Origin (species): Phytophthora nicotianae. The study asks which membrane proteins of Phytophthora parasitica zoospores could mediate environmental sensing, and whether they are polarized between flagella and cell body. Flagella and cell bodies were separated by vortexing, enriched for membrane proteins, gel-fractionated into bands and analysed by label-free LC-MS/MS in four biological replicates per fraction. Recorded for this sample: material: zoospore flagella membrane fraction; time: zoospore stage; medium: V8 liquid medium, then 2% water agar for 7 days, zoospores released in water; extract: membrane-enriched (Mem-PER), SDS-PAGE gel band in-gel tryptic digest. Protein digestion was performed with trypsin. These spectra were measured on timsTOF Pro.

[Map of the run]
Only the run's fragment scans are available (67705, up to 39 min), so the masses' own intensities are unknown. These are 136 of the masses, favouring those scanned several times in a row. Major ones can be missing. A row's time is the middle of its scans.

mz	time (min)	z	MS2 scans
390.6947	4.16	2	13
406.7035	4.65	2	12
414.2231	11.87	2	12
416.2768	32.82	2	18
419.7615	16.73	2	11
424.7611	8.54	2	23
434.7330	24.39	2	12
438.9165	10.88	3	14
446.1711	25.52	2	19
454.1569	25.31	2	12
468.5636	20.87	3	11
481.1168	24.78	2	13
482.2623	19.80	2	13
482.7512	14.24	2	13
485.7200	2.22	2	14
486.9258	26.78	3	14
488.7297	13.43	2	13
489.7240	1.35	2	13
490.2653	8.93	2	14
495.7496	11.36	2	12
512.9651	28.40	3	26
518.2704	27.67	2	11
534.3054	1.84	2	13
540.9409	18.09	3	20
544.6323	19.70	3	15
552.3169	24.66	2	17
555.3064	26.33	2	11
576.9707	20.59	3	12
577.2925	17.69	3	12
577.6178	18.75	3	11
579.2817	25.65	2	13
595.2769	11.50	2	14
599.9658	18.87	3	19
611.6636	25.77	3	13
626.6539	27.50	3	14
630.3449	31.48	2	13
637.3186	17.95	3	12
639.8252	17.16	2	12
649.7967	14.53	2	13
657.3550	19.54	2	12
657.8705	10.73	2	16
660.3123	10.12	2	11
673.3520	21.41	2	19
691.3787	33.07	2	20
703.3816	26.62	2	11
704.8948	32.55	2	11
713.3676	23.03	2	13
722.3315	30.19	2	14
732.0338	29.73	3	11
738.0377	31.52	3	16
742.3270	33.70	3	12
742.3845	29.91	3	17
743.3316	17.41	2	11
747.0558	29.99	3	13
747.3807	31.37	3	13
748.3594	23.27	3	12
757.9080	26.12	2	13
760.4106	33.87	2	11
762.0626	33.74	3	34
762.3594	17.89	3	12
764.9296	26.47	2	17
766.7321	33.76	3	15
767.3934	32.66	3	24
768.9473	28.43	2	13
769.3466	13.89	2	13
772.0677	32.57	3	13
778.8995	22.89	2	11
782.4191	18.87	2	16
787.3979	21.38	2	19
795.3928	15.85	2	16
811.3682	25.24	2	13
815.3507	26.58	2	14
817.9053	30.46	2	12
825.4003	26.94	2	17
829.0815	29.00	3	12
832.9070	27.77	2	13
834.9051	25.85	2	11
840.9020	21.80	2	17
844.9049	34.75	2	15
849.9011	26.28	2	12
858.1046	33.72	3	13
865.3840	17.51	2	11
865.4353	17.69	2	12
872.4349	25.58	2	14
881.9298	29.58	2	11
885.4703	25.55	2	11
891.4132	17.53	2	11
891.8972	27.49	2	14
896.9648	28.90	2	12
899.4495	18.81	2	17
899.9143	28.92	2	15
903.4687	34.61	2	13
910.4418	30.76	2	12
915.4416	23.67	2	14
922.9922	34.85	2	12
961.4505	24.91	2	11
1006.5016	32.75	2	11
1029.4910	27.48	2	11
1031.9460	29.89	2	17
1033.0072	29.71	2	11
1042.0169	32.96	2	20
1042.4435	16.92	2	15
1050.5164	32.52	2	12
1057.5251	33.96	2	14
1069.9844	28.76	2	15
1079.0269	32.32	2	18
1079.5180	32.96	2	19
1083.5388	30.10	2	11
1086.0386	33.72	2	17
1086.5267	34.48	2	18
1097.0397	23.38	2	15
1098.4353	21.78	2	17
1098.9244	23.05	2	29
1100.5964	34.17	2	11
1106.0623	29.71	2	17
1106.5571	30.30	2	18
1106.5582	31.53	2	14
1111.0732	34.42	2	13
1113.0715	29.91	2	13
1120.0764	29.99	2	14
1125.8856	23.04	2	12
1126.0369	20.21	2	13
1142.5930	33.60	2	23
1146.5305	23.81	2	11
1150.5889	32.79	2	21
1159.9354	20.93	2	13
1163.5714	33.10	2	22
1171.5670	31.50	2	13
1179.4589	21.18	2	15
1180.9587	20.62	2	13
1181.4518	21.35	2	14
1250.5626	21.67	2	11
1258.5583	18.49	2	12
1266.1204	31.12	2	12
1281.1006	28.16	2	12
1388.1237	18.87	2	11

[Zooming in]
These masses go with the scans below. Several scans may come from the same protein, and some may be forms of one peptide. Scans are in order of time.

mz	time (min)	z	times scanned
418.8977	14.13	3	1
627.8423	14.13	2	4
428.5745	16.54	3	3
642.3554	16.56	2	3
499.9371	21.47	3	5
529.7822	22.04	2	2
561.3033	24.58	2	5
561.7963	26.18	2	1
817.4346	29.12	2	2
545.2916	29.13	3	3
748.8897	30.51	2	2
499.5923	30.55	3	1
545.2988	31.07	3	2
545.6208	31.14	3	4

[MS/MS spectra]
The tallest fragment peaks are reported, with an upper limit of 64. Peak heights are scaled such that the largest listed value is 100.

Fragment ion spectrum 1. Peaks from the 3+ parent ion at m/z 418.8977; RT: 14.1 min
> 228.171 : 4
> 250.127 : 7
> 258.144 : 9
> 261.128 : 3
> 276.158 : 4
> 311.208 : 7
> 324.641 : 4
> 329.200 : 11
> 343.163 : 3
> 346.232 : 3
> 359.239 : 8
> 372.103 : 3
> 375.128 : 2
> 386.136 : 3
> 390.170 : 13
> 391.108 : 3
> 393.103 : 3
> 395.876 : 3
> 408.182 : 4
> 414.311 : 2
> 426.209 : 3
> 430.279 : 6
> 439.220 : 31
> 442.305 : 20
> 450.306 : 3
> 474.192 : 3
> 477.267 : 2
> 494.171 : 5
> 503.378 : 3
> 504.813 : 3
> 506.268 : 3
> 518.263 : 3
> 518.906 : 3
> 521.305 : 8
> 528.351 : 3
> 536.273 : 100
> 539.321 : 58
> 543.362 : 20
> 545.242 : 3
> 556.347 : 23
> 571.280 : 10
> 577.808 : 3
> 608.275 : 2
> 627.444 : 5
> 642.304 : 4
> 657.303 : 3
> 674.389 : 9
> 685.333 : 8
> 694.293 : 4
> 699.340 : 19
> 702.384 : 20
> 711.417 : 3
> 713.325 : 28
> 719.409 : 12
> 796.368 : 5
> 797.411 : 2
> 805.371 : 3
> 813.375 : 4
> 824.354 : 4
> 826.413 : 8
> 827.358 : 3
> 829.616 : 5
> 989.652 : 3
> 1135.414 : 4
Matches:
- KVTINYPYEK	near certain, 99%
Source protein: NADH dehydrogenase (AM587_10008557, W2GI46)
Explained peaks:
276.158	y2
439.220	y3
536.273	y4
699.340	y5
813.375	y6
228.171	b2
442.305	b4
556.347	b5
719.409	b6
258.144	y2-H2O
518.263	y4-H2O
311.208	b3-H2O
539.321	b5-NH3
702.384	b6-NH3
414.311	a4
528.351	a5
390.170	internal-PYE

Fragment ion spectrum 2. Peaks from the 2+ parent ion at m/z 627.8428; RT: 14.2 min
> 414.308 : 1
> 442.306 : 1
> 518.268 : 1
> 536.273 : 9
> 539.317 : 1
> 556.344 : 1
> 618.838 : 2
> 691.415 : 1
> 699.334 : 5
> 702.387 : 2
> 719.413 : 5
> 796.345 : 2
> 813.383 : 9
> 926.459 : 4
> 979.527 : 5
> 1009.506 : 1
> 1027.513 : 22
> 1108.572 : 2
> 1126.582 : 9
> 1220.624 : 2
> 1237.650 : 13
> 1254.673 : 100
The same neutral mass as scan 1, at another charge and at about the same time. The peaks in common include scan 1's b4, b5, b6, y4, y5 and y6.
Matches:
- KVTINYPYEK	near certain, 99%
Source protein: NADH dehydrogenase (AM587_10008557, W2GI46)
Explained peaks:
536.273	y4
699.334	y5
813.383	y6
926.459	y7
1027.513	y8
1126.582	y9
442.306	b4
556.344	b5
719.413	b6
979.527	b8
1108.572	b9
518.268	y4-H2O
796.345	y6-NH3
1009.506	y8-H2O
539.317	b5-NH3
702.387	b6-NH3
414.308	a4
691.415	a6
618.838	parent-H2O++
1254.673	parent

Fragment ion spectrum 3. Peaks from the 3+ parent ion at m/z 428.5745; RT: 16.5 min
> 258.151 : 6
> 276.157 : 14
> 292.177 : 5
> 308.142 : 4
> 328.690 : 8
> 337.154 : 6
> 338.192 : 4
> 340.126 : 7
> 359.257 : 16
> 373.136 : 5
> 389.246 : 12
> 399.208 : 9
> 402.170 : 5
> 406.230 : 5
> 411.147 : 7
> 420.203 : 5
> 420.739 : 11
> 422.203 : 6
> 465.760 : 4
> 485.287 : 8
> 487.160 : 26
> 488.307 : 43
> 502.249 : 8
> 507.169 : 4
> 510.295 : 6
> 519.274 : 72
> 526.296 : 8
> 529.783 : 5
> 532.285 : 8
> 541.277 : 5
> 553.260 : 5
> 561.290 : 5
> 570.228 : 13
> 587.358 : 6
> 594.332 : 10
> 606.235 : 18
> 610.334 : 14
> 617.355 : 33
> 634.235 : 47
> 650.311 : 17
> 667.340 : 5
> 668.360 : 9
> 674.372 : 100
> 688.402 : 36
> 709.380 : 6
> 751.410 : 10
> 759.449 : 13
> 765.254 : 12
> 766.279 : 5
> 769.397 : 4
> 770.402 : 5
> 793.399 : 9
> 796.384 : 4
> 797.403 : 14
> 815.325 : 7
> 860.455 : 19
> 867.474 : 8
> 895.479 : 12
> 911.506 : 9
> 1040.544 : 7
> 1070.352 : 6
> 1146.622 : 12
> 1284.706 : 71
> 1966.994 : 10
Matches:
- PKPTWGEVIEK	near certain, 99%
Source protein: NADH dehydrogenase (AM587_10008557, W2GI46)
Explained peaks:
276.157	y2
389.246	y3
488.307	y4
617.355	y5
674.372	y6
860.455	y7
529.783	y9++
610.334	b5
796.384	b7
895.479	b8
258.151	y2-H2O
328.690	y6-H2O++
1040.544	y9-H2O
867.474	a8

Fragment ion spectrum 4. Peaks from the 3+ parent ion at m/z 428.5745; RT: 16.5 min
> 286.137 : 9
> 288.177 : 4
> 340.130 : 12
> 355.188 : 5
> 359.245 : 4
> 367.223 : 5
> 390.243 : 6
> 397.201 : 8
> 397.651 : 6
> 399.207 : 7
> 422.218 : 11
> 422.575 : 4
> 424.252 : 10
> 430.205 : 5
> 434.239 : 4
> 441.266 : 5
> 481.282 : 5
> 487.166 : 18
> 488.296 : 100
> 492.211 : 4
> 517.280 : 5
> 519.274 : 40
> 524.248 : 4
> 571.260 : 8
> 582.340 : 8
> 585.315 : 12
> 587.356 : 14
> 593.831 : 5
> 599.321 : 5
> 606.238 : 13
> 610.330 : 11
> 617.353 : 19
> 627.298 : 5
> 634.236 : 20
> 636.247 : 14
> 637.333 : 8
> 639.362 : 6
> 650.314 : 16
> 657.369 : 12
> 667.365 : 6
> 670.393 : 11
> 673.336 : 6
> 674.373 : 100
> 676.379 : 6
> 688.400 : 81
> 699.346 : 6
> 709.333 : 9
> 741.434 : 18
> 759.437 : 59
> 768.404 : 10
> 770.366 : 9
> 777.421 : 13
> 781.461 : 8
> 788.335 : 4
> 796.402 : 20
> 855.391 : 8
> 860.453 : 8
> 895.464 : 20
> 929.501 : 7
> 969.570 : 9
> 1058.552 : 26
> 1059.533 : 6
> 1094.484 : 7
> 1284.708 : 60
The same precursor as scan 3 and at about the same time. The peaks in common include that scan's b5, b7, b8, y5, y6 and y7.
Matches:
- PKPTWGEVIEK	near certain, 99%
Source protein: NADH dehydrogenase (AM587_10008557, W2GI46)
Explained peaks:
617.353	y5
674.373	y6
860.453	y7
1058.552	y9
593.831	y10++
424.252	b4
610.330	b5
667.365	b6
796.402	b7
895.464	b8
422.218	y7-NH3++
585.315	y10-NH3++
582.340	a5
639.362	a6
768.404	a7
422.575	parent-H2O+++

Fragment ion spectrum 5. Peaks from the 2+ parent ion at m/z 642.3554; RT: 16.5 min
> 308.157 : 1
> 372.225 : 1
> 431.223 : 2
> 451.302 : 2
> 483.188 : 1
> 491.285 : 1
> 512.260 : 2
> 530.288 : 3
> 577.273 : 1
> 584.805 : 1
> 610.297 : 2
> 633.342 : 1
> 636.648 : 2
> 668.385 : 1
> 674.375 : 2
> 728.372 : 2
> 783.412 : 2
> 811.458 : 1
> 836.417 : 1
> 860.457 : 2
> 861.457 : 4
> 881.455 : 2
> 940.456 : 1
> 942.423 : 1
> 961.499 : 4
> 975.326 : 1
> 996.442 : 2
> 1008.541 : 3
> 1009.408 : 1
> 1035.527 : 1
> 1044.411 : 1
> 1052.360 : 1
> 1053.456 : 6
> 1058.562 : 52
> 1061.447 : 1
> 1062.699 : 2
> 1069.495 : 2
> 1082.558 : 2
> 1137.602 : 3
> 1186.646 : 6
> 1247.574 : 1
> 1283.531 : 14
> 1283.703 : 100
Same neutral mass as scan 4, in a different charge state and at about the same time. Shared peaks include scan 4's y6, y7 and y9.
Matches:
- PKPTWGEVIEK	near certain, 99%
Source protein: NADH dehydrogenase (AM587_10008557, W2GI46)
Explained peaks:
674.375	y6
860.457	y7
961.499	y8
1058.562	y9
1186.646	y10
1008.541	b9
1137.602	b10
633.342	parent-H2O++
1283.703	parent

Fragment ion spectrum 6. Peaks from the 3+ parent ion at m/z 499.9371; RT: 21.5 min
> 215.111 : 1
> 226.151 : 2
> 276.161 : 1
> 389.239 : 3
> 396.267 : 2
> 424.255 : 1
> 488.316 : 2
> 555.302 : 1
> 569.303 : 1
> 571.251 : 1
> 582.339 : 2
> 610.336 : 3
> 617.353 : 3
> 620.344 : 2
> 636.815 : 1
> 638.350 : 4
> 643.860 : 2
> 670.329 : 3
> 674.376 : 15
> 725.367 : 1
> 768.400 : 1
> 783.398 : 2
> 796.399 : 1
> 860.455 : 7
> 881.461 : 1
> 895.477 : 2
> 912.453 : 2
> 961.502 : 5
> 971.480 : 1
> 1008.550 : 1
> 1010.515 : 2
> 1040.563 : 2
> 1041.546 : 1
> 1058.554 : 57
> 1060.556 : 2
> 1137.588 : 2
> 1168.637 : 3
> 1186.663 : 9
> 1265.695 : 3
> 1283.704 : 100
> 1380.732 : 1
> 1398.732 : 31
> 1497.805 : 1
Relative to scan 3, the neutral mass is about 214.09 Da heavier. Shared peaks include scan 3's y3, y4, y5, y6 and y7.
Matches:
- VDPKPTWGEVIEK	near certain, 99%
Source protein: NADH dehydrogenase (AM587_10008557, W2GI46)
Explained peaks:
389.239	y3
488.316	y4
617.353	y5
674.376	y6
860.455	y7
961.502	y8
1058.554	y9
1186.663	y10
1283.704	y11
1398.732	y12
638.350	b6
881.461	b8
1168.637	y10-H2O
1265.695	y11-H2O
1380.732	y12-H2O
620.344	b6-H2O
1497.805	parent
424.255	internal-PKPT
571.251	internal-PTWGE
610.336	internal-PKPTW

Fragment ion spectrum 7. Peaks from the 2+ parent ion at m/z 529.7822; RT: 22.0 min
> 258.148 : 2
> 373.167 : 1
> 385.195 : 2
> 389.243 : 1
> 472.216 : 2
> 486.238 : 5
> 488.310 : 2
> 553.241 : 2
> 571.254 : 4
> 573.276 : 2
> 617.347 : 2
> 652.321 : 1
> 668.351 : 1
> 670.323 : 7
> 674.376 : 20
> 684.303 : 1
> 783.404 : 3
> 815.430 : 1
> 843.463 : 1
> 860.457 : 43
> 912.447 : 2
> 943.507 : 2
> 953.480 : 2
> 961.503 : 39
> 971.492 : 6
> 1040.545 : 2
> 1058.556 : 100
Compared with scan 5, this peptide measures about 225.15 Da lighter. The peaks in common include that scan's y6, y7 and y8. Shifted by that mass: that scan's b9 to 783.404 (b7 here), b10 to 912.447 (b8 here).
Matches:
- PTWGEVIEK	near certain, 99%
Source protein: NADH dehydrogenase (AM587_10008557, W2GI46)
Explained peaks:
389.243	y3
488.310	y4
617.347	y5
674.376	y6
860.457	y7
961.503	y8
571.254	b5
670.323	b6
783.404	b7
912.447	b8
258.148	y2-H2O
553.241	b5-H2O
1058.556	parent

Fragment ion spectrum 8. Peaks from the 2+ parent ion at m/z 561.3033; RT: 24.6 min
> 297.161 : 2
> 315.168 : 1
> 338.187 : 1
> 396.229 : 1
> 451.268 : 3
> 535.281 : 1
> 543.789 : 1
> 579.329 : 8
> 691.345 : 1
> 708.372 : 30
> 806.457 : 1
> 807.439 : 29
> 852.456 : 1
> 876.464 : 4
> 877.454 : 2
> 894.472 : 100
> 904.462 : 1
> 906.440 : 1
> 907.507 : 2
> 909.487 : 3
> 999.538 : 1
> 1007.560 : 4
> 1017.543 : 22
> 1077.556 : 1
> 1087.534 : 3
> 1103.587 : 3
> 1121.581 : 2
Matches:
- NLSVEQLYR	near certain, 99%
Source protein: NADH dehydrogenase (AM587_10008557, W2GI46)
Explained peaks:
338.187	y2
451.268	y3
579.329	y4
708.372	y5
807.439	y6
894.472	y7
1007.560	y8
315.168	b3
691.345	y5-NH3
876.464	y7-H2O
877.454	y7-NH3
297.161	b3-H2O
396.229	b4-H2O

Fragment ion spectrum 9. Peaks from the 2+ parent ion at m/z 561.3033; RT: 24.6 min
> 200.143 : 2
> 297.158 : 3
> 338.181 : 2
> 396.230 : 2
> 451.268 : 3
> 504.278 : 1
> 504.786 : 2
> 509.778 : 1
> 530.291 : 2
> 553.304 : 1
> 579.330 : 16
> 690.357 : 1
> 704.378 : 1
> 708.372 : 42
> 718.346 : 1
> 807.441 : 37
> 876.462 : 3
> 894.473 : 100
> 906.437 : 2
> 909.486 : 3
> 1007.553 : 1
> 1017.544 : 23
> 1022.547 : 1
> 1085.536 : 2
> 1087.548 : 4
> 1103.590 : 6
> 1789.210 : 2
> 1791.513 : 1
Same precursor as scan 8 and at about the same time. Recurring here: that scan's y2, y3, y4, y5, y6, y7 and y8.
Matches:
- NLSVEQLYR	near certain, 99%
Source protein: NADH dehydrogenase (AM587_10008557, W2GI46)
Explained peaks:
338.181	y2
451.268	y3
579.330	y4
708.372	y5
807.441	y6
894.473	y7
1007.553	y8
504.278	y8++
690.357	y5-H2O
876.462	y7-H2O
297.158	b3-H2O
396.230	b4-H2O
200.143	a2

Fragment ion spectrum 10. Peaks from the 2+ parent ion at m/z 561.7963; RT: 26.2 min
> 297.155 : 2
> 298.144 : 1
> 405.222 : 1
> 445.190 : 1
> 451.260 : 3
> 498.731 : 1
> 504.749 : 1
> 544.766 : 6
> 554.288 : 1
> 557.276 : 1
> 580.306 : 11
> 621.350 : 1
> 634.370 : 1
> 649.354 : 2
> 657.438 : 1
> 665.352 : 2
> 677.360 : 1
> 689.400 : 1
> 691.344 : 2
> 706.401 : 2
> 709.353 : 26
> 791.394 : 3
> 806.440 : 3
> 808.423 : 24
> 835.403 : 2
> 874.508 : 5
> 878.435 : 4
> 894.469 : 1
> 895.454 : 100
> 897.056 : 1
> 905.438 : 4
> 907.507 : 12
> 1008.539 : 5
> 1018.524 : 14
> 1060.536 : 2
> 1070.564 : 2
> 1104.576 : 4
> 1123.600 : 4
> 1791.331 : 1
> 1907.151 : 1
Compared with scan 8, the neutral mass is about 0.99 Da heavier. Moved by the same mass: scan 8's y4 to 580.306, y5 to 709.353, y6 to 808.423, y7 to 895.454, y8 to 1008.539.
Matches:
- NLSVEQ[Deamidated]LYR	near certain, 99%
Source protein: NADH dehydrogenase (AM587_10008557, W2GI46)
Explained peaks:
580.306	y4
709.353	y5
808.423	y6
895.454	y7
1008.539	y8
691.344	y5-H2O
791.394	y6-NH3
878.435	y7-NH3
297.155	b3-H2O
298.144	b3-NH3

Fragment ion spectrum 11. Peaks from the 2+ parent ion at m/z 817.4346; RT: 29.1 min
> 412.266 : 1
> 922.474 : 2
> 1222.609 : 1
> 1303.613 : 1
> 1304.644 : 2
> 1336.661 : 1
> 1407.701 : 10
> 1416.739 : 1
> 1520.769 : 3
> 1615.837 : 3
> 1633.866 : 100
Matches:
- LLANGDKWEFEIAK	near certain, 99%
Source protein: NADH dehydrogenase (AM587_10008557, W2GI46)
Explained peaks:
922.474	y7
1222.609	y10
1336.661	y11
1407.701	y12
1520.769	y13
412.266	b4
1303.613	b11
1416.739	b12
1633.866	parent

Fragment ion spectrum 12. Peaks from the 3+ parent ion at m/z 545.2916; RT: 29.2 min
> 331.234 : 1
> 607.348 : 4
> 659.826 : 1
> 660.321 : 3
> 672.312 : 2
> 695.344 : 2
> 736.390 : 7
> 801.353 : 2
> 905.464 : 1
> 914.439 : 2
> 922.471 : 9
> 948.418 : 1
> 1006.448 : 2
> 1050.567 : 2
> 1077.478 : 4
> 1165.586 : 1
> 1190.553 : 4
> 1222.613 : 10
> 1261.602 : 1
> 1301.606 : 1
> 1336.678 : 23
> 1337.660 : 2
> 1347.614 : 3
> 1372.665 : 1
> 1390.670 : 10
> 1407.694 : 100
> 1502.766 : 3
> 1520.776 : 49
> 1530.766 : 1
The same neutral mass as scan 11, at another charge and at about the same time. Recurring here: scan 11's y7, y10, y12 and y13.
Matches:
- LLANGDKWEFEIAK	near certain, 99%
Source protein: NADH dehydrogenase (AM587_10008557, W2GI46)
Explained peaks:
331.234	y3
607.348	y5
736.390	y6
922.471	y7
1050.567	y8
1165.586	y9
1222.613	y10
1407.694	y12
1520.776	y13
659.826	y11-H2O++
660.321	y11-NH3++
1390.670	y12-NH3
695.344	y12-H2O++
1502.766	y13-H2O

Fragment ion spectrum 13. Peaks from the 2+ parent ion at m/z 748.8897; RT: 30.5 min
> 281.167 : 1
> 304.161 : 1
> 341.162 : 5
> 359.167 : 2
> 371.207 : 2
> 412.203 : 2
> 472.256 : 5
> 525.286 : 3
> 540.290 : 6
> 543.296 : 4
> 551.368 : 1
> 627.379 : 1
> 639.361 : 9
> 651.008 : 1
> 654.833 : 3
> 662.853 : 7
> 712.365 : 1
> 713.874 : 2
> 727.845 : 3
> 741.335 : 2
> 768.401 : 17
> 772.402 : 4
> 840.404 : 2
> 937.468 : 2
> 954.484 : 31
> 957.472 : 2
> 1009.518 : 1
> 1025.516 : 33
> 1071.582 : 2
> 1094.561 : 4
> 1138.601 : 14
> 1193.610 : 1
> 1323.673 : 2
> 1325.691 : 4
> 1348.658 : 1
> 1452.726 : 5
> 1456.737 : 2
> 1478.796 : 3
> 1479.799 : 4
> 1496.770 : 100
Matches:
- ATWLAWEVHVER	near certain, 99%
Source protein: NADH dehydrogenase (AM587_10008557, W2GI46)
Explained peaks:
304.161	y2
540.290	y4
639.361	y5
768.401	y6
954.484	y7
1025.516	y8
1138.601	y9
662.853	y10++
359.167	b3
472.256	b4
543.296	b5
957.472	b8
1094.561	b9
1193.610	b10
937.468	y7-NH3
341.162	b3-H2O
525.286	b5-H2O
840.404	b7-H2O
1496.770	parent
371.207	internal-WLA

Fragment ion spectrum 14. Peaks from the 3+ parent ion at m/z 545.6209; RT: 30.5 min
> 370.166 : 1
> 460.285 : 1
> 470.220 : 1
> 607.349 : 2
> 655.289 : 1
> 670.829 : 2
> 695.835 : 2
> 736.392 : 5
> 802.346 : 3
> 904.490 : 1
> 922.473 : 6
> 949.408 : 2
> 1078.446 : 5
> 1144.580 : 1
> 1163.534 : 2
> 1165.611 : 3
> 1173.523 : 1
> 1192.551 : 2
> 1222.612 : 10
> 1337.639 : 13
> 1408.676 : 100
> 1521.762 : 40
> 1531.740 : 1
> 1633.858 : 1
Relative to scan 11, the neutral mass is about 0.99 Da heavier. The peaks in common include scan 11's y7 and y10. Shifted by that mass: that scan's y11 to 1337.639, y12 to 1408.676, y13 to 1521.762.
Matches:
- LLAN[Deamidated]GDKWEFEIAK	near certain, 98%
Source protein: NADH dehydrogenase (AM587_10008557, W2GI46)
Explained peaks:
460.285	y4
607.349	y5
736.392	y6
922.473	y7
1165.611	y9
1222.612	y10
1337.639	y11
1408.676	y12
1521.762	y13
695.835	y12-H2O++

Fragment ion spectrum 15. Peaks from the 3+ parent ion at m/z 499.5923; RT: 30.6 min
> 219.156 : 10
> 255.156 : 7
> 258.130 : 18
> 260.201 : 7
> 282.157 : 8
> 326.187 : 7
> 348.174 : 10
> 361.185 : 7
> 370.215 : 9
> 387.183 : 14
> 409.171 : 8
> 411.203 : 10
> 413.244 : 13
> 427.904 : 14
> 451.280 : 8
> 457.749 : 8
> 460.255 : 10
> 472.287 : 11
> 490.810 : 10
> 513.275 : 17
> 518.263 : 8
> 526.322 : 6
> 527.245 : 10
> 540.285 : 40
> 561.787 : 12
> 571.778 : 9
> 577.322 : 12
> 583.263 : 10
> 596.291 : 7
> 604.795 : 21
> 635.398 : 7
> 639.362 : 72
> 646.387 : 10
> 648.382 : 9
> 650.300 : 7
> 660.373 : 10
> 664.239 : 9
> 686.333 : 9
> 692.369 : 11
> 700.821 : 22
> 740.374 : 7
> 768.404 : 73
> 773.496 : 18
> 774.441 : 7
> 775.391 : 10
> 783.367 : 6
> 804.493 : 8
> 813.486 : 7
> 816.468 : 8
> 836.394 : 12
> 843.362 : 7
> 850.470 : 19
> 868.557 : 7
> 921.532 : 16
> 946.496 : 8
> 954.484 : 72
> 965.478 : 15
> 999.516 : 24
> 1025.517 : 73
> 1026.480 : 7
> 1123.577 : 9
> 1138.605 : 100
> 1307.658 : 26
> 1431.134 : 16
The same neutral mass as scan 13, in a different charge state and at about the same time. Recurring here: that scan's y4, y5, y6, y7, y8 and y9.
Matches:
- ATWLAWEVHVER	near certain, 99%
Source protein: NADH dehydrogenase (AM587_10008557, W2GI46)
Explained peaks:
540.285	y4
639.362	y5
768.404	y6
954.484	y7
1025.517	y8
1138.605	y9
1307.658	y10-NH3

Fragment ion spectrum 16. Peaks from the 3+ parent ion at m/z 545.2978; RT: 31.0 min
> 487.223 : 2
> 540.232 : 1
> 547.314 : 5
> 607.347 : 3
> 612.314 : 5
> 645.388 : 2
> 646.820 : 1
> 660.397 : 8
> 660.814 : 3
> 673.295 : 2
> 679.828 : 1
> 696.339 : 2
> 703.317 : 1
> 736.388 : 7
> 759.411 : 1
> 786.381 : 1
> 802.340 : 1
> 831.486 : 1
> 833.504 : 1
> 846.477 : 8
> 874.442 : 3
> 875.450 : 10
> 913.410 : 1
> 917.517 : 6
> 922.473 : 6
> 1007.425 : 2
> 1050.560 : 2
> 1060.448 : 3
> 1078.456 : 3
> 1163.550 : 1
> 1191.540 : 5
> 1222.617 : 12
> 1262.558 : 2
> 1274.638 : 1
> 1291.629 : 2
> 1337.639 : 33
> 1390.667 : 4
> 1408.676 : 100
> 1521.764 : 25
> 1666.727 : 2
The same precursor as scan 12, but 2 min later. Shared peaks include scan 12's y5, y6, y7, y8 and y10.
Matches:
- LLANGDKWEFEIAK	very likely, 90%
Source protein: NADH dehydrogenase (AM587_10008557, W2GI46)
Explained peaks:
607.347	y5
736.388	y6
922.473	y7
1050.560	y8
1222.617	y10
1390.667	y12-NH3

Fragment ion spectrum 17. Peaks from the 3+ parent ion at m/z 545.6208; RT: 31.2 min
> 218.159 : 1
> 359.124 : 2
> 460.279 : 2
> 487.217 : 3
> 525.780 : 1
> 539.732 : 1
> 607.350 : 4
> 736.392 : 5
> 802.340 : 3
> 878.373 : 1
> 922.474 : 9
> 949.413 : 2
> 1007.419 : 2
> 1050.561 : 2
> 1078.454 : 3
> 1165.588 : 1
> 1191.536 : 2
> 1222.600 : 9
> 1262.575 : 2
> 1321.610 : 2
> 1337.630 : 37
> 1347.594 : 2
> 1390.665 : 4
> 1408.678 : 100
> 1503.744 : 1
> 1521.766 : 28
The same precursor as scan 14. Shared peaks include scan 14's y5, y6, y7, y9, y10, y11, y12 and y13.
Matches:
- LLAN[Deamidated]GDKWEFEIAK	very likely, 95%
Source protein: NADH dehydrogenase (AM587_10008557, W2GI46)
Explained peaks:
460.279	y4
607.350	y5
736.392	y6
922.474	y7
1050.561	y8
525.780	y8++
1165.588	y9
1222.600	y10
1337.630	y11
1408.678	y12
1521.766	y13
1390.665	y12-H2O
1503.744	y13-H2O

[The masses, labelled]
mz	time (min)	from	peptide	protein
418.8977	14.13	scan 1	KVTINYPYEK	NADH dehydrogenase (W2GI46)
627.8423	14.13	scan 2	KVTINYPYEK	NADH dehydrogenase (W2GI46)
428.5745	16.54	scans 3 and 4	PKPTWGEVIEK	NADH dehydrogenase (W2GI46)
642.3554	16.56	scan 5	PKPTWGEVIEK	NADH dehydrogenase (W2GI46)
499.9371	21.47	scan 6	VDPKPTWGEVIEK	NADH dehydrogenase (W2GI46)
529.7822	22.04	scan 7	PTWGEVIEK	NADH dehydrogenase (W2GI46)
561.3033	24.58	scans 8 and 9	NLSVEQLYR	NADH dehydrogenase (W2GI46)
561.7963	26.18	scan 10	NLSVEQ[Deamidated]LYR	NADH dehydrogenase (W2GI46)
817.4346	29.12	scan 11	LLANGDKWEFEIAK	NADH dehydrogenase (W2GI46)
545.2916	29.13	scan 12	LLANGDKWEFEIAK	NADH dehydrogenase (W2GI46)
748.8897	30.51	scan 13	ATWLAWEVHVER	NADH dehydrogenase (W2GI46)
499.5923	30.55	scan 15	ATWLAWEVHVER	NADH dehydrogenase (W2GI46)
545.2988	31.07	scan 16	LLANGDKWEFEIAK	NADH dehydrogenase (W2GI46)
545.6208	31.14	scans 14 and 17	LLAN[Deamidated]GDKWEFEIAK	NADH dehydrogenase (W2GI46)

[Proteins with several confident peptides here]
- Scans 1, 2, 3, 4, 5, 6, 7, 8, 9, 10, 11, 12, 13, 14, 15, 16 and 17: 7 peptides of NADH dehydrogenase (AM587_10008557, W2GI46). These scans cover residues 43-55, 68-89 and 189-211 of its 211 residues.